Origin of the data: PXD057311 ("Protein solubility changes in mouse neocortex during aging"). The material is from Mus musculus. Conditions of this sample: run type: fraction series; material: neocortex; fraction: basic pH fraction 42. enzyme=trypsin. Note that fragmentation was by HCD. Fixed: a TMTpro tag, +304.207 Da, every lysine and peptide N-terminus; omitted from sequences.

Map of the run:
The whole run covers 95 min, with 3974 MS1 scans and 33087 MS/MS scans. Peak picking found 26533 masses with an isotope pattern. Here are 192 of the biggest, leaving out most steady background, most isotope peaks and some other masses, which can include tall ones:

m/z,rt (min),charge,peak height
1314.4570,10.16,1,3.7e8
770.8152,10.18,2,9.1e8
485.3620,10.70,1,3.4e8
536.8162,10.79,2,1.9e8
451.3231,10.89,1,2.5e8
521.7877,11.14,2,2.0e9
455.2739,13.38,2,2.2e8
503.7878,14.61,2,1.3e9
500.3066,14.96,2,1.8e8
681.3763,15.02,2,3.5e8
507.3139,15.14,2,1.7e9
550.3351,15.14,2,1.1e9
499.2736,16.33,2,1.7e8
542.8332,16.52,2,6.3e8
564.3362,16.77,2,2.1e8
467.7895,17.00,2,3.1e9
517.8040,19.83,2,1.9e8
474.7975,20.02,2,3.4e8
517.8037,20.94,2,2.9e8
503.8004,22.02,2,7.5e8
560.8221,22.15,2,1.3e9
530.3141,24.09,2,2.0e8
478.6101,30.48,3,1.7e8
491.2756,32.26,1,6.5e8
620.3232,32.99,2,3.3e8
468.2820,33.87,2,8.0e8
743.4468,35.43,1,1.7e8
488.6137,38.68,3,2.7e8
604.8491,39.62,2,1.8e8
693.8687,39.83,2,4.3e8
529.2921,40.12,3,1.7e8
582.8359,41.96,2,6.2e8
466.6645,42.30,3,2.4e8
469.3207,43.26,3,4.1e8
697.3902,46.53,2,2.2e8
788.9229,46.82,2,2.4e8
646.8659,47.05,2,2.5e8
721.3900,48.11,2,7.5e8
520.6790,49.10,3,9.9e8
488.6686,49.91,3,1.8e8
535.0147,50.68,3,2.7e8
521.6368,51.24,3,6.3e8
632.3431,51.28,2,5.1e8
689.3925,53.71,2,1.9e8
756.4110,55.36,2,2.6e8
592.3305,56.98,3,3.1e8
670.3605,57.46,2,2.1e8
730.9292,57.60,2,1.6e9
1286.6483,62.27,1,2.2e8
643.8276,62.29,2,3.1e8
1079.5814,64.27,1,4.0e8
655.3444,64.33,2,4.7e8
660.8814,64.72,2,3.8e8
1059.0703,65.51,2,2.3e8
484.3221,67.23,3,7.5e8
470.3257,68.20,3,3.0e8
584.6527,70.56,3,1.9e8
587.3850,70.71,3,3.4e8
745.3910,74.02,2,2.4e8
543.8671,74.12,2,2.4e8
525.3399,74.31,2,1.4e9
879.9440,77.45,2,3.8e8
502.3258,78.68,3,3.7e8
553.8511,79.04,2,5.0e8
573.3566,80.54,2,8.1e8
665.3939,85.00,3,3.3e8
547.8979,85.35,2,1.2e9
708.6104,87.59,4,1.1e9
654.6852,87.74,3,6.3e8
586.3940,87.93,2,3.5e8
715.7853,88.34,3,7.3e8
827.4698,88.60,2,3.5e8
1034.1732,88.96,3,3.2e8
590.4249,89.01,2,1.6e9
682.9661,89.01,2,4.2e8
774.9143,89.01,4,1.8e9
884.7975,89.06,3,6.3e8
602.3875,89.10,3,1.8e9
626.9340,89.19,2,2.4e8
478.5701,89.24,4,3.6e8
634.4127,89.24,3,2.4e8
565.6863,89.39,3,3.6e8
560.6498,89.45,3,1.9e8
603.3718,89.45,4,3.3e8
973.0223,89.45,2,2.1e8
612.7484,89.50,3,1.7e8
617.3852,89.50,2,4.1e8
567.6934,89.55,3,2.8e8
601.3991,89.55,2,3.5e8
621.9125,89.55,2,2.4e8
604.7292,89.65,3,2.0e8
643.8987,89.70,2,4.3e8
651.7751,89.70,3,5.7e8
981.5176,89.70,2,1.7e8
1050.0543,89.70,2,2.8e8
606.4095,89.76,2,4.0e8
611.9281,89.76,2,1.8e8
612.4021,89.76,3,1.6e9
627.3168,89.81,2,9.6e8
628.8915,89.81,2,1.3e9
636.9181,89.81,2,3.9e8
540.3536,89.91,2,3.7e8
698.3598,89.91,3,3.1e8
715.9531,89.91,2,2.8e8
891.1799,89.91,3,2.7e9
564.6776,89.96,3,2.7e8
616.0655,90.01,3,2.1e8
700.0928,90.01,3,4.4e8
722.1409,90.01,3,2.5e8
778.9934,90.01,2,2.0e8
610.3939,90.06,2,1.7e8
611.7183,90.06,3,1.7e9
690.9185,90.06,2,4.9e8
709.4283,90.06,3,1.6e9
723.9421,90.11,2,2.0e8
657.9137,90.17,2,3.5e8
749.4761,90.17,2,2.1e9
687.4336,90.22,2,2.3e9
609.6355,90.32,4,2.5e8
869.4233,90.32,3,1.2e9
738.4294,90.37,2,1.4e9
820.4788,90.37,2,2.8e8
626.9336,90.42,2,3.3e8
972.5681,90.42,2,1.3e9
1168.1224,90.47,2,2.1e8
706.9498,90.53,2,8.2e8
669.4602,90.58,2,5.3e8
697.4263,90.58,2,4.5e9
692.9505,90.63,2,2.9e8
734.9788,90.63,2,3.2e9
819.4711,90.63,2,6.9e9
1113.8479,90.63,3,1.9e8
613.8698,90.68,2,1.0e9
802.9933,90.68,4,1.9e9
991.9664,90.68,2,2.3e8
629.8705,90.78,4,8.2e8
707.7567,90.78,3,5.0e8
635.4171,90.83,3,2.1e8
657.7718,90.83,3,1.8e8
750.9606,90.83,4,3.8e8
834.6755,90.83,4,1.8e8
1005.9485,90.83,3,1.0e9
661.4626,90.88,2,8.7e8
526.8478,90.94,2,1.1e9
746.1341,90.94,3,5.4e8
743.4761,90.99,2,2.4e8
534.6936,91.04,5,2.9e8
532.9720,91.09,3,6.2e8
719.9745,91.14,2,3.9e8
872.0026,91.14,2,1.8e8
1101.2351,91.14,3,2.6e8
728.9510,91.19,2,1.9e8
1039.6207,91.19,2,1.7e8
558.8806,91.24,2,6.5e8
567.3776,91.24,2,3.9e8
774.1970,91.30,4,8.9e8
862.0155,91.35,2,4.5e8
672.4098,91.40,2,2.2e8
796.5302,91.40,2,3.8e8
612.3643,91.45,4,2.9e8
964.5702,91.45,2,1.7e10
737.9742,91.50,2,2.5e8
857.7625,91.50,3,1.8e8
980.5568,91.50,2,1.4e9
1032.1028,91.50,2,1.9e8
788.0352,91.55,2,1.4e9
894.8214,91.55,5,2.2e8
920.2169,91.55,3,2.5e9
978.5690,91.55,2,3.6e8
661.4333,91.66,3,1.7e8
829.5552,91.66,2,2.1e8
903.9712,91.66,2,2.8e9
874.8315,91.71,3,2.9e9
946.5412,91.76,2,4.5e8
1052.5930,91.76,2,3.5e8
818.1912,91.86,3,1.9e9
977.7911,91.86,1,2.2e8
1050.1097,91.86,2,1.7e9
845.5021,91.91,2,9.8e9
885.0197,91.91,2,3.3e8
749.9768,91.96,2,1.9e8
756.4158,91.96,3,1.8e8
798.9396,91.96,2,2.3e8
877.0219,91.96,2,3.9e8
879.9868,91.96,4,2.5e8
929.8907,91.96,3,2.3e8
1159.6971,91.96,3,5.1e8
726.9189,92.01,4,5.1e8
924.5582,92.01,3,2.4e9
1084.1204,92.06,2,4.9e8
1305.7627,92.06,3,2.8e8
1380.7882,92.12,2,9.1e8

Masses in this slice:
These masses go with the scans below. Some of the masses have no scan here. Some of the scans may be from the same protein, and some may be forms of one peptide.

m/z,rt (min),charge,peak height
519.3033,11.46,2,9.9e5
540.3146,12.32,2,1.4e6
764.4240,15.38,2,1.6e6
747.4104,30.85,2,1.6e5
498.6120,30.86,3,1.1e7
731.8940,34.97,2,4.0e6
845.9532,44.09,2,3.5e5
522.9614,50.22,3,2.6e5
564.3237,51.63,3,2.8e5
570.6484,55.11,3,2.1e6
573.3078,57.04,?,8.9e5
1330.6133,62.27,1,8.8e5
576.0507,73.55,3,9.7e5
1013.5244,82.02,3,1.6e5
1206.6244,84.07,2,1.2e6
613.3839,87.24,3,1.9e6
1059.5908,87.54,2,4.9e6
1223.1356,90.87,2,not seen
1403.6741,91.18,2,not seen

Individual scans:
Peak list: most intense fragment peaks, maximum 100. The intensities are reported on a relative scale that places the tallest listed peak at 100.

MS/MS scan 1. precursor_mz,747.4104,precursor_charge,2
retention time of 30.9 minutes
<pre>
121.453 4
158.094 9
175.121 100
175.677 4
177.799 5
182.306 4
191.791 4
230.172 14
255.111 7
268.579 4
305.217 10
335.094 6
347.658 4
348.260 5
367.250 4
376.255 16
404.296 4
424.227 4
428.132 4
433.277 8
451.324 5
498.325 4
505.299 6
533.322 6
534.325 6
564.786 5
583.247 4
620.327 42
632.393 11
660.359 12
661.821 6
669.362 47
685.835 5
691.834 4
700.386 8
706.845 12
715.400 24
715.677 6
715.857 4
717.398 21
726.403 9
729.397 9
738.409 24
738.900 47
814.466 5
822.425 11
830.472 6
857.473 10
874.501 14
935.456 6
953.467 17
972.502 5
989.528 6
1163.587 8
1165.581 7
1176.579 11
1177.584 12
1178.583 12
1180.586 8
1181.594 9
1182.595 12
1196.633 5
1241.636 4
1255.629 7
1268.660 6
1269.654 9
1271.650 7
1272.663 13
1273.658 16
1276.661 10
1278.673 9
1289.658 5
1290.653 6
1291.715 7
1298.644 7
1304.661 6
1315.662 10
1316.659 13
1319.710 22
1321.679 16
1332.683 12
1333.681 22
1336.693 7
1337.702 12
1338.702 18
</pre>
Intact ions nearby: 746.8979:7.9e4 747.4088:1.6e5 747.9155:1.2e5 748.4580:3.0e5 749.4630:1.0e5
Candidates, best first: {"AEDTTMPIRR": 0.98}
Identified fragments:
158.09 y1-NH3
175.12 y1
305.22 intact tag
348.26 a1
367.25 internal PIR
376.26 b1
505.30 b2
620.33 b3
660.36 b9^2+
738.41 precursor-H2O^2+
738.90 precursor-NH3^2+
822.43 b5
857.47 y7-NH3
874.50 y7
935.46 b6-H2O
953.47 b6
972.50 y8-NH3
989.53 y8
1291.72 a9
1319.71 b9

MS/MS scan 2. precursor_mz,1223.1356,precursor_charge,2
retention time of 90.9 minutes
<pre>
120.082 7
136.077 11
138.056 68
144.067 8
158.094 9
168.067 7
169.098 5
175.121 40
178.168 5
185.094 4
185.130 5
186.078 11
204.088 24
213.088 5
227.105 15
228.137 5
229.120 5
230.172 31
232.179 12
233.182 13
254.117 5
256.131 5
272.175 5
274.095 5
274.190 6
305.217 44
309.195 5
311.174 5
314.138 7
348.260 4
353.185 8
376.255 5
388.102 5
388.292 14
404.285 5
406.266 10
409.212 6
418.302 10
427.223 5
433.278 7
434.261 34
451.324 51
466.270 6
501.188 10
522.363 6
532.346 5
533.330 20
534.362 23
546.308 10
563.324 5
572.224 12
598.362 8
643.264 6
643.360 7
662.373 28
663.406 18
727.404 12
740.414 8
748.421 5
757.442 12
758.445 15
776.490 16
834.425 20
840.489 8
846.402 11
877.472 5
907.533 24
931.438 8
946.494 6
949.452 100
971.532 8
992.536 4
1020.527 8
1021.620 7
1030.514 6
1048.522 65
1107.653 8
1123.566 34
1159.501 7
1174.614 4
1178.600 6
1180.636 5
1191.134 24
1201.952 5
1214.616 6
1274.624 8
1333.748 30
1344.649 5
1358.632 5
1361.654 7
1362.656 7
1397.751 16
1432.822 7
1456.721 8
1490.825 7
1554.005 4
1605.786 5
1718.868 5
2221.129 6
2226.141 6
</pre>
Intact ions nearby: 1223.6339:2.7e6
Candidates, best first: {"EVEGDDVPESIMLEM(ox)K": 0.99}
Identified fragments:
305.22 intact tag
314.14 internal PES
406.27 a1
427.22 internal PESI
434.26 b1
451.32 y1
533.33 b2
534.36 y2-CH4SO
598.36 y2
662.37 b3
663.41 y3-CH4SO
727.40 y3
776.49 y4-CH4SO
834.43 b5
840.49 y4
907.53 y5-CH4SO
931.44 b6-H2O
949.45 b6
971.53 y5
1020.53 a7
1030.51 b7-H2O
1048.52 b7
1107.65 y7-CH4SO
1191.13 precursor-CH4SO^2+
1214.62 precursor-NH3^2+
1274.62 b9
1333.75 y9-CH4SO
1361.65 b10
1362.66 b10 M+1
1397.75 y9
1432.82 y10-CH4SO
1456.72 b11-H2O
1605.79 b12
1718.87 b13

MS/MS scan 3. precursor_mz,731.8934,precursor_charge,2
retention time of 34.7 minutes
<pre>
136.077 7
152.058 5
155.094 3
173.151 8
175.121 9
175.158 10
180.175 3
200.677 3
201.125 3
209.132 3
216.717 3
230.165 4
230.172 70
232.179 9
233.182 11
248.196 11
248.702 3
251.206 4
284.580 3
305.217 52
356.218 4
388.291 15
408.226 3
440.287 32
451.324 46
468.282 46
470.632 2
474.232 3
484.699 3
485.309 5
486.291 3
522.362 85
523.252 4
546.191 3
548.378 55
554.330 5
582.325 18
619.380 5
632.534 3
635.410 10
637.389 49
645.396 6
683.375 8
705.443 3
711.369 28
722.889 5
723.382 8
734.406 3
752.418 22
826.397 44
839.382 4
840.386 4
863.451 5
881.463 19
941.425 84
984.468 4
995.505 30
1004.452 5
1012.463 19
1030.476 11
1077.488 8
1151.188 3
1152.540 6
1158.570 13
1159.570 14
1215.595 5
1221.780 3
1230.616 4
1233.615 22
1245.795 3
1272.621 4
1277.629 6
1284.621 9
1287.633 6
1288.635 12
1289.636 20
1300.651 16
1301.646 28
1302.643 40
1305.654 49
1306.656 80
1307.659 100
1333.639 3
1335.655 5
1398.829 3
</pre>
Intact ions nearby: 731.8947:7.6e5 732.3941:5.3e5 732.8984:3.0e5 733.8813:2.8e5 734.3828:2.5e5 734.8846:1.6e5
Candidates, best first: {"YNEDDAK": 0.99}
Identified fragments:
136.08 immonium Y
305.22 intact tag
440.29 a1
451.32 y1
468.28 b1
522.36 y2
554.33 a2
582.33 b2
619.38 y3-H2O
637.39 y3
683.38 a3
711.37 b3
722.89 precursor-H2O^2+
723.38 precursor-NH3^2+
734.41 y4-H2O
752.42 y4
826.40 b4
863.45 y5-H2O
881.46 y5
941.43 b5
984.47 a6
995.51 y6
1012.46 b6

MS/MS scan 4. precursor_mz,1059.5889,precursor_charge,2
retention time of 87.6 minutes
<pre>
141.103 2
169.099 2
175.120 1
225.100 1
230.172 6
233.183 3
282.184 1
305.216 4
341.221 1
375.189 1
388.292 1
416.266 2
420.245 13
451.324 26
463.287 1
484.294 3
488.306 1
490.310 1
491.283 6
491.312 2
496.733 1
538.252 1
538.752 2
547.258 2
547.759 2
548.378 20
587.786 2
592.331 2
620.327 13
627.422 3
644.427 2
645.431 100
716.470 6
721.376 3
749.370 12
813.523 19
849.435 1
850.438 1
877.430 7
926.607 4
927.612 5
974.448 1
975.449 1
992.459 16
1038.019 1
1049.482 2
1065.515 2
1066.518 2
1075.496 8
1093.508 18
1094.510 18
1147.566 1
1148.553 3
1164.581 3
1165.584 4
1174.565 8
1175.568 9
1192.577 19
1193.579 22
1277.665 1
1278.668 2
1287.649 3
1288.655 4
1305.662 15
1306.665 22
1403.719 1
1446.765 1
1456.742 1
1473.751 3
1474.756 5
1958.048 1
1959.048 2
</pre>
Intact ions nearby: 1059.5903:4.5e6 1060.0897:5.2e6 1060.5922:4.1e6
Candidates, best first: {"DAEEQDTVLPAPPK": 0.99}
Identified fragments:
141.10 internal PA-CO
169.10 internal PA
282.18 internal LPA
305.22 intact tag
420.25 b1
451.32 y1
463.29 a2
491.28 b2
548.38 y2
592.33 a3
620.33 b3
627.42 y3-H2O
645.43 y3
716.47 y4
721.38 a4
749.37 b4
813.52 y5
849.44 a5
850.44 a5 M+1
877.43 b5
926.61 y6
927.61 y6 M+1
974.45 b6-H2O
992.46 b6
1065.52 a7
1066.52 a7 M+1
1075.50 b7-H2O
1093.51 b7
1094.51 b7 M+1
1164.58 a8
1165.58 a8 M+1
1174.57 b8-H2O
1175.57 b8-H2O M+1
1192.58 b8
1193.58 b8 M+1
1277.67 a9
1287.65 b9-H2O
1288.66 b9-H2O M+1
1305.66 b9
1306.67 b9 M+1
1473.75 b11

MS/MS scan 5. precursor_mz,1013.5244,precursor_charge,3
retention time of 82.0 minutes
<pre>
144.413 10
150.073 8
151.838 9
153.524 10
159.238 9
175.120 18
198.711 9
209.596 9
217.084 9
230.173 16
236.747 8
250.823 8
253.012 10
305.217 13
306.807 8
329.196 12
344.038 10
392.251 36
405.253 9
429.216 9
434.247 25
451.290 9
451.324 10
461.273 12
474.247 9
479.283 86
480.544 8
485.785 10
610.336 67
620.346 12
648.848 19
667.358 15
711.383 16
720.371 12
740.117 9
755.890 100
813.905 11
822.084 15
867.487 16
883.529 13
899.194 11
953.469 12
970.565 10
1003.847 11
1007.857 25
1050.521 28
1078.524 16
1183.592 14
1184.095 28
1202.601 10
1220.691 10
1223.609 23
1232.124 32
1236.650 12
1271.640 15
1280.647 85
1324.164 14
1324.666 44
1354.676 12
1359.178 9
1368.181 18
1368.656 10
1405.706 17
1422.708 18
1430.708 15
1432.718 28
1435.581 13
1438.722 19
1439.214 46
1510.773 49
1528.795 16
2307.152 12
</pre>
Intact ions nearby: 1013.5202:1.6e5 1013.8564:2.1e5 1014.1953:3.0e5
Candidates, best first: {"SSPPPLSGASEVDAGELGSERTPPSPGR": 0.90}
Identified fragments:
175.12 y1
217.08 internal SE
305.22 intact tag
329.20 y3
392.25 b1
405.25 internal PPPL
434.25 y8^2+
451.29 a2
461.27 b2-H2O
479.28 b2
610.34 y6
711.38 y7
720.37 y14^2+
755.89 y15^2+
867.49 y8
883.53 b6
970.57 b7
1007.86 precursor-NH3^3+
1078.52 y22^2+
1183.59 y24^2+
1184.10 y24^2+ M+1
1223.61 y25-NH3^2+
1232.12 y25^2+
1236.65 y12-NH3
1271.64 y26-H2O^2+
1280.65 y26^2+
1324.16 y27^2+
1422.71 y14-NH3
1432.72 b27^2+
1510.77 y15
1528.80 b13

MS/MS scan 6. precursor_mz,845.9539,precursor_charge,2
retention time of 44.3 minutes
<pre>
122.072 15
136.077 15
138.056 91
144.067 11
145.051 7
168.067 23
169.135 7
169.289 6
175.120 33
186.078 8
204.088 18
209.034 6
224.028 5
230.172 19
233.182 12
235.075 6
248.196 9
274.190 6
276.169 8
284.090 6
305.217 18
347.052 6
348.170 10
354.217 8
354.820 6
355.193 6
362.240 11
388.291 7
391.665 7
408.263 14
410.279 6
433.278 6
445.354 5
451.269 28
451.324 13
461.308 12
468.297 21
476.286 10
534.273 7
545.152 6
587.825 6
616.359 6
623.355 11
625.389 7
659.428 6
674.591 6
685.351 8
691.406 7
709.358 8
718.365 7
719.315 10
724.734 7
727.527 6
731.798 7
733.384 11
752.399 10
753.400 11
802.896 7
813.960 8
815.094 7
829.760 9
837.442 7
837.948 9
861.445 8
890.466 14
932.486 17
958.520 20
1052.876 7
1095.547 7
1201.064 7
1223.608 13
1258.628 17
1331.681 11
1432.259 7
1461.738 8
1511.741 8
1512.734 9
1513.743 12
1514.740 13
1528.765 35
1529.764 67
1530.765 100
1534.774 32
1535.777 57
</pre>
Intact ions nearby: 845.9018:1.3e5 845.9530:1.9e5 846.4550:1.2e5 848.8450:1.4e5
Candidates, best first: {"GAGGGEAGAYQPPVR": 0.99}
Identified fragments:
136.08 immonium Y
175.12 y1
274.19 y2
305.22 intact tag
354.22 y3-NH3
362.24 b1
433.28 b2
451.27 y4-NH3
468.30 y4
733.38 b6
837.44 precursor-NH3^2+
837.95 precursor-NH3^2+ M+1
861.45 b8
932.49 b9
958.52 y9
1095.55 b10
1223.61 b11
1258.63 y13

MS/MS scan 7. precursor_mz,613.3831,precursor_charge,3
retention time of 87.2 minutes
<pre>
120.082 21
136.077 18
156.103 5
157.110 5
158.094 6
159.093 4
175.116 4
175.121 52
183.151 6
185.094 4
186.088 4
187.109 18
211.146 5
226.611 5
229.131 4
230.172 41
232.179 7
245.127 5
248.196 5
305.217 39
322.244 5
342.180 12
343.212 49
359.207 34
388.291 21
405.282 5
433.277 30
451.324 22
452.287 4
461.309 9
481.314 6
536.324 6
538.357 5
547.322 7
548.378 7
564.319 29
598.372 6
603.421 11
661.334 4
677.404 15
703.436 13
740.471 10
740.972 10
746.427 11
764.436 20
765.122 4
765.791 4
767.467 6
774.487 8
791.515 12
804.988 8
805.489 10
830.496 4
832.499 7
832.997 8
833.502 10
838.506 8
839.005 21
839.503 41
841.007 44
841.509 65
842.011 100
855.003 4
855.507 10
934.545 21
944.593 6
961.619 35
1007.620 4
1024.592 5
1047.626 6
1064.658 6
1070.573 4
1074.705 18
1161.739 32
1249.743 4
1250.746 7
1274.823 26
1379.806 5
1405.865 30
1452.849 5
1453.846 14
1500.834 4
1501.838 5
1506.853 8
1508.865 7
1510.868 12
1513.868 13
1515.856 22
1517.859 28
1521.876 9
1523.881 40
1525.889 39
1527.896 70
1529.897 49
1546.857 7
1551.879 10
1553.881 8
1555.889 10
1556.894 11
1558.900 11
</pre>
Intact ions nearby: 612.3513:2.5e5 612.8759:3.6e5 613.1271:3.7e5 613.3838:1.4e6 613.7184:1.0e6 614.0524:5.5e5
Candidates, best first: {"QMLSLGIKPSR": 0.99}
Identified fragments:
157.11 y1-H2O
158.09 y1-NH3
175.12 y1
245.13 y2-NH3
305.22 intact tag
342.18 y3-NH3
359.21 y3
405.28 a1
433.28 b1
481.31 y6^2+
536.32 a2
564.32 b2
603.42 internal GIK
677.40 b3
703.44 y10^2+
740.47 b8^2+
740.97 b8^2+ M+1
746.43 b4-H2O
764.44 b4
774.49 y4-NH3
791.52 y4
934.55 b6
944.59 y6-NH3
961.62 y6
1047.63 b7
1074.71 y7
1161.74 y8
1274.82 y9
1405.87 y10

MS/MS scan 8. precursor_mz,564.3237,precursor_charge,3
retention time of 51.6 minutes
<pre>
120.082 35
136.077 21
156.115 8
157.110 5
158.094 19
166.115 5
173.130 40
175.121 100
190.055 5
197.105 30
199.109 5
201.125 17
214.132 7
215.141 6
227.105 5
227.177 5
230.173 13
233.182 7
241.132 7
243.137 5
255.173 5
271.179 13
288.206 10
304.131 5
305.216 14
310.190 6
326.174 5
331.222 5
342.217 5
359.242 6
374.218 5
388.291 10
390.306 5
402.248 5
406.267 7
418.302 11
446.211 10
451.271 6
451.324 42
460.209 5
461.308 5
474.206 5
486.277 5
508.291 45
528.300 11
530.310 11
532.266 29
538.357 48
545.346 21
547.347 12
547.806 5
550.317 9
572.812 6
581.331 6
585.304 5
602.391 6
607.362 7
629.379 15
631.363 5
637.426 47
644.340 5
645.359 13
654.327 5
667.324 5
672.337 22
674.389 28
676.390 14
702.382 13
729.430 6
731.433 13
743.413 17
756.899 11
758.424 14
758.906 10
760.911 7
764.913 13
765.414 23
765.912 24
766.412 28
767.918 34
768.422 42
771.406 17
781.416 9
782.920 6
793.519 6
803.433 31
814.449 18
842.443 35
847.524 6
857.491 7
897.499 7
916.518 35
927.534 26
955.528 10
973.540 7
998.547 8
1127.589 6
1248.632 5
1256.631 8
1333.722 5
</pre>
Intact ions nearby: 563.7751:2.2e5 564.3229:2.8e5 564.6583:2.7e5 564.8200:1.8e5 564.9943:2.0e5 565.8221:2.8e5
Candidates, best first: {"LEETREVQNLR": 0.99}
Identified fragments:
157.11 y1-H2O
158.09 y1-NH3
175.12 y1
271.18 y2-NH3
288.21 y2
305.22 intact tag
390.31 a1
402.25 y3
418.30 b1
508.29 y8^2+
530.31 y4
547.35 b2
572.81 y9^2+
581.33 b7^2+
629.38 y5
645.36 b8^2+
676.39 b3
702.38 b9^2+
758.42 y6
897.50 y7-NH3
916.52 b5-NH3
998.55 y8-NH3
1127.59 y9-NH3
1256.63 y10-NH3

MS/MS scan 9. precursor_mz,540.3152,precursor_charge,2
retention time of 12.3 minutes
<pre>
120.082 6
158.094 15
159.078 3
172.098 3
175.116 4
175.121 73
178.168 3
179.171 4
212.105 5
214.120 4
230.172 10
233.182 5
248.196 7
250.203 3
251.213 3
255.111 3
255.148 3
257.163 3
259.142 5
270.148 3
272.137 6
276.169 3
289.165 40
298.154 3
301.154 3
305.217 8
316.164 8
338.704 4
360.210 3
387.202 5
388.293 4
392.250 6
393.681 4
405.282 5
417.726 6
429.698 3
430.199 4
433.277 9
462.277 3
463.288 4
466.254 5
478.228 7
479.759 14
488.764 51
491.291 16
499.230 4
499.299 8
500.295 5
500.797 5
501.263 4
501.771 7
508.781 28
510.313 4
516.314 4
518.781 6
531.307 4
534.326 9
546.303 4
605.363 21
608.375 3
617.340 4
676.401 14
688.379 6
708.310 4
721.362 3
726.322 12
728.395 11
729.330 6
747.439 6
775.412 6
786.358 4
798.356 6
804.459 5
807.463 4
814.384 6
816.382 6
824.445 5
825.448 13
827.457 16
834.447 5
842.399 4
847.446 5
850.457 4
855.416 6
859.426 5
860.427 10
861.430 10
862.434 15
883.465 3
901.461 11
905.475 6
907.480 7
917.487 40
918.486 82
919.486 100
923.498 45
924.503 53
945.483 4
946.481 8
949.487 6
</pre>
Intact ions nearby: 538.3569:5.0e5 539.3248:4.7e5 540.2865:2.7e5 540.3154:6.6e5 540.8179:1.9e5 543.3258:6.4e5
Candidates, best first: {"SAAAAAGTR": 0.99}
Identified fragments:
158.09 y1-NH3
175.12 y1
259.14 y2-NH3
276.17 y2
305.22 intact tag
316.16 y3-NH3
387.20 y4-NH3
392.25 b1
463.29 b2
516.31 b3-H2O
531.31 precursor-H2O^2+
534.33 b3
546.30 y6
605.36 b4
617.34 y7
676.40 b5
688.38 y8
747.44 b6
804.46 b7

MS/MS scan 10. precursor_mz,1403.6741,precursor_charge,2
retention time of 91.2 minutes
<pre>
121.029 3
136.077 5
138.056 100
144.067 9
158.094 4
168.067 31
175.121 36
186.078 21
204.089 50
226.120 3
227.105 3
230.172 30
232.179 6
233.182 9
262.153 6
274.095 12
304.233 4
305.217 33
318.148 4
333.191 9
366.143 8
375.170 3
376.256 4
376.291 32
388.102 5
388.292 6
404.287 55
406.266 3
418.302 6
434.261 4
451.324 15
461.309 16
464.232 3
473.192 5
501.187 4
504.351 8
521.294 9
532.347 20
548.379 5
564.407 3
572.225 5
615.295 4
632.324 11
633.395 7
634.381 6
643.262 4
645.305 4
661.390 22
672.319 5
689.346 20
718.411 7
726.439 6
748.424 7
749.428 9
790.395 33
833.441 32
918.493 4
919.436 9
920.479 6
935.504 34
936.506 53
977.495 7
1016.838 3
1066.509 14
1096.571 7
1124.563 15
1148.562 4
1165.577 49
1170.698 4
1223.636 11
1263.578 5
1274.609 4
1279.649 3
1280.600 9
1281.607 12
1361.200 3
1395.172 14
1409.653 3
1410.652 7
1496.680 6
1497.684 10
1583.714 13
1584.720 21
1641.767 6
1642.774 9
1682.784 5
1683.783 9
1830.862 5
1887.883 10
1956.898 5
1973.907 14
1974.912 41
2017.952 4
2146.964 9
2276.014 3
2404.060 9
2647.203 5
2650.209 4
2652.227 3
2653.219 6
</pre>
Candidates, best first: {"VGAEGDSGFVSSEDVFETGPAMASR": 0.99}
Identified fragments:
158.09 y1-NH3
175.12 y1
226.12 internal GPA
262.15 y2
305.22 intact tag
333.19 y3
376.29 a1
404.29 b1
461.31 b2
464.23 y4
504.35 a3
532.35 b3
615.30 y6-NH3
632.32 y6
633.40 a4
661.39 b4
672.32 y7-NH3
689.35 y7
718.41 b5
790.40 y8
833.44 b6
919.44 y9
920.48 b7
977.50 b8
1066.51 y10
1096.57 a9
1124.56 b9
1165.58 y11
1223.64 b10
1263.58 y12-NH3
1280.60 y12
1281.61 y12 M+1
1395.17 precursor-NH3^2+
1409.65 y13
1496.68 y14
1497.68 y14 M+1
1583.71 y15
1584.72 y15 M+1
1641.77 b14
1642.77 b14 M+1
1682.78 y16
1683.78 y16 M+1
1956.90 y19-NH3
1973.91 y19

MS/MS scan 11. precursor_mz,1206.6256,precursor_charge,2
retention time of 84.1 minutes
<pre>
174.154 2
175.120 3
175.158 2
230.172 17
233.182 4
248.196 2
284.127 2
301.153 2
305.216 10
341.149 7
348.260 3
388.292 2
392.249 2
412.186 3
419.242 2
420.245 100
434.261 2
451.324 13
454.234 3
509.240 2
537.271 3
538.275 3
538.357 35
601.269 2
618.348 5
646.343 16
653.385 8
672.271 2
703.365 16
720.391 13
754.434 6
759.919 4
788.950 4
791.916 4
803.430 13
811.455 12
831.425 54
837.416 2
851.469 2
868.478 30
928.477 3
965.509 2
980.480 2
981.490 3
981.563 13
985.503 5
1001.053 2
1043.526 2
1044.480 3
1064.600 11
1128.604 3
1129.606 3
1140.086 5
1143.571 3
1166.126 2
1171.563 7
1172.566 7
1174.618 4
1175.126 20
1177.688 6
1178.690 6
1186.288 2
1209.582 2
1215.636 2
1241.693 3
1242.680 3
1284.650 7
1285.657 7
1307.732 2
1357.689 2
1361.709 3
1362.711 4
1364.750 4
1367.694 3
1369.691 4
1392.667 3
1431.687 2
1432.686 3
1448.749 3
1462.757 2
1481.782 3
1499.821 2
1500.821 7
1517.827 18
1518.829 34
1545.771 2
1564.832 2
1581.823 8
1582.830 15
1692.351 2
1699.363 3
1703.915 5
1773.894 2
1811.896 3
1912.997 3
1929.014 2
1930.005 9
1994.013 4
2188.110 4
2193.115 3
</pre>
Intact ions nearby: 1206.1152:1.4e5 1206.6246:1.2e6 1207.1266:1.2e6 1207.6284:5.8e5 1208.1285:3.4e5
Candidates, best first: {"DPEGQPGGELM(ox)LGGTDSK": 0.99}
Identified fragments:
284.13 internal PEG
305.22 intact tag
341.15 internal PGGE
392.25 a1
412.19 internal PEGQ
420.25 b1
451.32 y1
454.23 internal PGGEL
509.24 internal PEGQP
538.36 y2
601.27 internal PGGELM(ox)
618.35 a3
646.34 b3
653.39 y3
703.37 b4
754.43 y4
803.43 a5
811.46 y5
831.43 b5
868.48 y6
928.48 b6
981.56 y7
985.50 b7
1064.60 y8-CH4SO
1128.60 y8
1129.61 y8 M+1
1143.57 a9
1171.56 b9
1172.57 b9 M+1
1174.62 precursor-CH4SO^2+
1177.69 y9-CH4SO
1178.69 y9-CH4SO M+1
1241.69 y9
1284.65 b10
1285.66 b10 M+1
1367.69 b11-CH4SO
1431.69 b11
1432.69 b11 M+1
1517.83 y13-CH4SO
1581.82 y13
1582.83 y13 M+1
1929.01 y17-CH4SO

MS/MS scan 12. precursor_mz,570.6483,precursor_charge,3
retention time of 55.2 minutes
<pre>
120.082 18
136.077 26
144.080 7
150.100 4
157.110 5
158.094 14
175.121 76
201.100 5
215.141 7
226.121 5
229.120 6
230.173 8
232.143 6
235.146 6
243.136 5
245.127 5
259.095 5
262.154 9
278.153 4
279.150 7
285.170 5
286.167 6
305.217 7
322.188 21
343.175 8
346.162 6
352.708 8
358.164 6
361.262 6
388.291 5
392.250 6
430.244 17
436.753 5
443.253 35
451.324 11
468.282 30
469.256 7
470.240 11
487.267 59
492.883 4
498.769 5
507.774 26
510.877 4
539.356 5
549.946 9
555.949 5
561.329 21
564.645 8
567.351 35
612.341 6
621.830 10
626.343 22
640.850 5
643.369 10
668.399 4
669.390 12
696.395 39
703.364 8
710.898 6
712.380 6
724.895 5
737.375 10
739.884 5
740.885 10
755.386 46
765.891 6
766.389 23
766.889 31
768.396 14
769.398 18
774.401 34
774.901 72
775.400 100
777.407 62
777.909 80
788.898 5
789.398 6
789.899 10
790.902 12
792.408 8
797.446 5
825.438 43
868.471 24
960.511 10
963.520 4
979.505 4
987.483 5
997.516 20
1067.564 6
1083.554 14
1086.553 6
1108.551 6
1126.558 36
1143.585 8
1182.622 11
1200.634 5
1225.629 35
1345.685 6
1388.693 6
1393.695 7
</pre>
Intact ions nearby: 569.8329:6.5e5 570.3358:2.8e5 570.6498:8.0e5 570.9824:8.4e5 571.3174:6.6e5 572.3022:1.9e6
Candidates, best first: {"YVEEIERGPASR": 0.99}
Identified fragments:
136.08 immonium Y
157.11 y1-H2O
158.09 y1-NH3
175.12 y1
215.14 internal EI-CO
226.12 internal GPA
229.12 internal VE
243.14 internal EI
245.13 y2-NH3
259.10 internal EE
262.15 y2
305.22 intact tag
322.19 y6^2+
343.18 internal ERG
358.16 internal VEE
430.24 y4
443.25 y8^2+
468.28 b1
469.26 y5-H2O
470.24 y5-NH3
487.27 y5
498.77 y9-H2O^2+
507.77 y9^2+
539.36 a2
564.65 precursor-H2O^3+
567.35 b2
612.34 b7^2+
621.83 y11^2+
626.34 y6-NH3
640.85 b8^2+
643.37 y6
668.40 a3
696.40 b3
724.90 b10^2+
755.39 y7-NH3
797.45 a4
825.44 b4
868.47 y8-NH3
997.52 y9-NH3
1067.56 b6
1126.56 y10-NH3
1143.59 y10
1225.63 y11-NH3

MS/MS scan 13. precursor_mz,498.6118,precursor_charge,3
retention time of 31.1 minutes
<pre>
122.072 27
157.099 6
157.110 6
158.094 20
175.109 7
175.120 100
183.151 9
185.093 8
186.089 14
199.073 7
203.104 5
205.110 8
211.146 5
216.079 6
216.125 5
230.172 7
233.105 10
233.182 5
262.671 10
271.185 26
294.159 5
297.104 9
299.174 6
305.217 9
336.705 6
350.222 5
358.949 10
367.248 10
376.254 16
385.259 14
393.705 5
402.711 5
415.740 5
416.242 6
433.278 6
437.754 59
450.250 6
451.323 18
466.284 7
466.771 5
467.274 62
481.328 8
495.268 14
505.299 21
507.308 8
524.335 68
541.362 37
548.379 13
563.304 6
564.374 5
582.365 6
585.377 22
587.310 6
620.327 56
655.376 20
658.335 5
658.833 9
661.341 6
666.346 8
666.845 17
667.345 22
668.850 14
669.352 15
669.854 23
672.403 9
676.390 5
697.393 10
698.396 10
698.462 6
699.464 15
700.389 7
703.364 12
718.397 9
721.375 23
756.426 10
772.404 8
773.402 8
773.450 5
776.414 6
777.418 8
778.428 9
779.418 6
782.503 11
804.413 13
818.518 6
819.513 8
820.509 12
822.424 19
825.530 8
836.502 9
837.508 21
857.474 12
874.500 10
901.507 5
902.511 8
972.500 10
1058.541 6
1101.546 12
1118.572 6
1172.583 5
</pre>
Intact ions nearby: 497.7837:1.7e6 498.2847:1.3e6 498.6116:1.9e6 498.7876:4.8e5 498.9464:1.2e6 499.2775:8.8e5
Same neutral mass as scan 1, at another charge and at about the same time. Shared peaks include that scan's b1, b2, b3, b5, y1 and y7.
Candidates, best first: {"AEDTTMPIRR": 0.99}
Identified fragments:
157.11 y1-H2O
158.09 y1-NH3
175.11 internal TT-CO
175.12 y1
183.15 internal PI-CO
185.09 internal TT-H2O
203.10 internal TT
211.15 internal PI
262.67 y4-NH3^2+
271.19 y4^2+
305.22 intact tag
336.71 y5^2+
367.25 internal PIR
376.25 b1
437.75 y7^2+
495.27 y8^2+
505.30 b2
524.34 y4-NH3
541.36 y4
620.33 b3
655.38 y5-NH3
672.40 y5
703.36 b4-H2O
721.38 b4
756.43 y6-NH3
773.45 y6
804.41 b5-H2O
822.42 b5
857.47 y7-NH3
874.50 y7
972.50 y8-NH3
1101.55 y9-NH3
1118.57 y9

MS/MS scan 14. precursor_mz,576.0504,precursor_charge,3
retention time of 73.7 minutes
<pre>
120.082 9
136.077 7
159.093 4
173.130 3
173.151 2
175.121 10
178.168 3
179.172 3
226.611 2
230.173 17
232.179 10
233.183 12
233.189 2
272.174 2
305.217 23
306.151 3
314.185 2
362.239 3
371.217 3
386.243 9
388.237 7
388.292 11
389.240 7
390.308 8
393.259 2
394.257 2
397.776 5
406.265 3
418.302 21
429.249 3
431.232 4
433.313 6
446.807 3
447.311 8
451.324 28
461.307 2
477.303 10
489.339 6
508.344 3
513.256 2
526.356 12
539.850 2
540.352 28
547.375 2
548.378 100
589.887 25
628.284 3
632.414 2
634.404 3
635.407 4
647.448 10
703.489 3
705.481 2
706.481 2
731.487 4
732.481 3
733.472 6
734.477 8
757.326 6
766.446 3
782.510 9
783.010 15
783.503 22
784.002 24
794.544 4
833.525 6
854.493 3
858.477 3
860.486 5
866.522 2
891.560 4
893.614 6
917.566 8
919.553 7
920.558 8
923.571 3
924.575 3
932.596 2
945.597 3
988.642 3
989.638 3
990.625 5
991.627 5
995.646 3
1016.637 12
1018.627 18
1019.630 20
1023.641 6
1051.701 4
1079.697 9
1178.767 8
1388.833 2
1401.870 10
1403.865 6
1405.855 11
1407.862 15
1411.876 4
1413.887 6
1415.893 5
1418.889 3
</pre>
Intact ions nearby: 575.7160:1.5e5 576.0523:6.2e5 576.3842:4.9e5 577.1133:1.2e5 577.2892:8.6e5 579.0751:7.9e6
Candidates, best first: {"GKVWVPK": 0.99}
Identified fragments:
159.09 immonium W
305.22 intact tag
362.24 b1
397.78 b2^2+
433.31 y1-H2O
447.31 b3^2+
451.32 y1
540.35 b4^2+
548.38 y2
589.89 b5^2+
647.45 y3
794.54 b2
833.53 y4
893.61 b3
932.60 y5
1051.70 a4
1079.70 b4
1178.77 b5

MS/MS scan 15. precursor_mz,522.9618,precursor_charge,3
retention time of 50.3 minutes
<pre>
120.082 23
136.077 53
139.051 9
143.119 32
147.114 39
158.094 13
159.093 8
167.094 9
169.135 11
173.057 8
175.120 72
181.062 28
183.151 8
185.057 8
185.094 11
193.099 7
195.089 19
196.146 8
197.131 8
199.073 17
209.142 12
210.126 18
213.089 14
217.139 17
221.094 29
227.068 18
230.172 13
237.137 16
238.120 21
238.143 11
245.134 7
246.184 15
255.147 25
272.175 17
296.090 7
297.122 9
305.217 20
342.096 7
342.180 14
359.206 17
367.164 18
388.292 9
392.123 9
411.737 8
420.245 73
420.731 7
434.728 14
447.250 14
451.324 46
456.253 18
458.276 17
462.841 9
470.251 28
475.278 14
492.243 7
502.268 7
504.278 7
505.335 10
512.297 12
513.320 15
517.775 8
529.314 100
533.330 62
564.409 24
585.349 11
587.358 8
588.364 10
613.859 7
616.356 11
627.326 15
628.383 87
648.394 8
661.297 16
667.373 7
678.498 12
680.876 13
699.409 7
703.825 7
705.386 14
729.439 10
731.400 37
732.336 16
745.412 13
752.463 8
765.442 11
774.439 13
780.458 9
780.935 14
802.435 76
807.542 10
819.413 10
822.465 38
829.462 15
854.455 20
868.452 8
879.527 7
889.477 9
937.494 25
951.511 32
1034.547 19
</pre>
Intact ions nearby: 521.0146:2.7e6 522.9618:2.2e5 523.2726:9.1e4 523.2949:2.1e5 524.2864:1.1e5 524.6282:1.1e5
Candidates, best first: {"DLPDGHVAVSPR": 0.99}
Identified fragments:
158.09 y1-NH3
175.12 y1
255.15 y2-NH3
272.18 y2
305.22 intact tag
342.18 y3-NH3
359.21 y3
411.74 y8^2+
420.25 b1
458.28 y4
470.25 b6^2+
505.34 a2
517.78 y10^2+
529.31 y5
533.33 b2
628.38 y6
745.41 b4
765.44 y7
774.44 a5
802.44 b5
822.47 y8
937.49 y9
1034.55 y10

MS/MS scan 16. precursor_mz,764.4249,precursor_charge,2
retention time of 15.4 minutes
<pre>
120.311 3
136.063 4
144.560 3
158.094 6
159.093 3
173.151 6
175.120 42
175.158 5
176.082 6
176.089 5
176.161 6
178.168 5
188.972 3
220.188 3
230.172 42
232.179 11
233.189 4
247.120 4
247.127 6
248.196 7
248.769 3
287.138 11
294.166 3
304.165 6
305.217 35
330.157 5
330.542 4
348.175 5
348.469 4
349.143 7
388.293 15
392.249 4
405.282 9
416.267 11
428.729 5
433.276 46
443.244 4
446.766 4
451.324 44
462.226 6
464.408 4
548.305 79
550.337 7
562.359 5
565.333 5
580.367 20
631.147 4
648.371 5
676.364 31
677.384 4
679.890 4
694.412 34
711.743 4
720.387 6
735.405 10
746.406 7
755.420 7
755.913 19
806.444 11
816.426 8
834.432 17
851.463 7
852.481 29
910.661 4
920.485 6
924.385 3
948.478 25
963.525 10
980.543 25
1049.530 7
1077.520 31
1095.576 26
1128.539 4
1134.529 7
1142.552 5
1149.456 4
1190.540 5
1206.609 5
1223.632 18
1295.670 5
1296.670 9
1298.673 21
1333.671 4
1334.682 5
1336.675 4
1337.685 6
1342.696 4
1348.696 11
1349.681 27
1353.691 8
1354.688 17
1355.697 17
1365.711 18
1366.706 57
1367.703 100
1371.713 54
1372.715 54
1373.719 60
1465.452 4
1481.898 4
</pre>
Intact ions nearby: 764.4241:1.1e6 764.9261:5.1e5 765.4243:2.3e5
Candidates, best first: {"QDQSANEK": 0.99}
Identified fragments:
287.14 internal QSA
305.22 intact tag
405.28 a1
433.28 b1
451.32 y1
548.31 b2
562.36 y2-H2O
580.37 y2
648.37 a3
676.36 b3
677.38 y3-NH3
694.41 y3
755.42 precursor-H2O^2+
755.91 precursor-NH3^2+
806.44 a5
816.43 b5-H2O
834.43 b5
852.48 y5
920.49 a6
948.48 b6
980.54 y6
1049.53 a7
1077.52 b7
1095.58 y7

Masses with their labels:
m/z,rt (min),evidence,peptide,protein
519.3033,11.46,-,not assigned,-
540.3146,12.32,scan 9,SAAAAAGTR,Hnrnpdl
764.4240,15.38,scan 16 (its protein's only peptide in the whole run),QDQSANEK,Gabrb1 (rests on one peptide)
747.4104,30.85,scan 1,AEDTTMPIRR,Hp1bp3
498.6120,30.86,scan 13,AEDTTMPIRR,Hp1bp3
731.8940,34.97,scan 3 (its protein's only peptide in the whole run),YNEDDAK,Arih1 (rests on one peptide)
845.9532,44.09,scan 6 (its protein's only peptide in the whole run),GAGGGEAGAYQPPVR,Slc25a28 (rests on one peptide)
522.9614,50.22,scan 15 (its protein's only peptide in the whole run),DLPDGHVAVSPR,Camsap3 (rests on one peptide)
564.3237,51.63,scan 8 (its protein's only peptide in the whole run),LEETREVQNLR,Splicing factor C9orf78 homolog (Q3TQI7) (rests on one peptide)
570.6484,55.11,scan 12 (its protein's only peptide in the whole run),YVEEIERGPASR,Kank3 (rests on one peptide)
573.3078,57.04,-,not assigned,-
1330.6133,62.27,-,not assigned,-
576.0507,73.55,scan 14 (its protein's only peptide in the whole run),GKVWVPK,Tmod1 (rests on one peptide)
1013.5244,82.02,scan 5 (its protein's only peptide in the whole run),SSPPPLSGASEVDAGELGSERTPPSPGR,Dpy19l1 (rests on one peptide)
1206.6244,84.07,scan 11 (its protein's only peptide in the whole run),DPEGQPGGELM(ox)LGGTDSK,Ctsd (rests on one peptide)
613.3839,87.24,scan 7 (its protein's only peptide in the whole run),QMLSLGIKPSR,Ptcd1 (rests on one peptide)
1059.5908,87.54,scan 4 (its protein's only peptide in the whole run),DAEEQDTVLPAPPK,Ccsap (rests on one peptide)
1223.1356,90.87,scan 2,EVEGDDVPESIMLEM(ox)K,Hnrnpul2
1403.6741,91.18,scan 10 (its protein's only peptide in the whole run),VGAEGDSGFVSSEDVFETGPAMASR,Nrcam (rests on one peptide)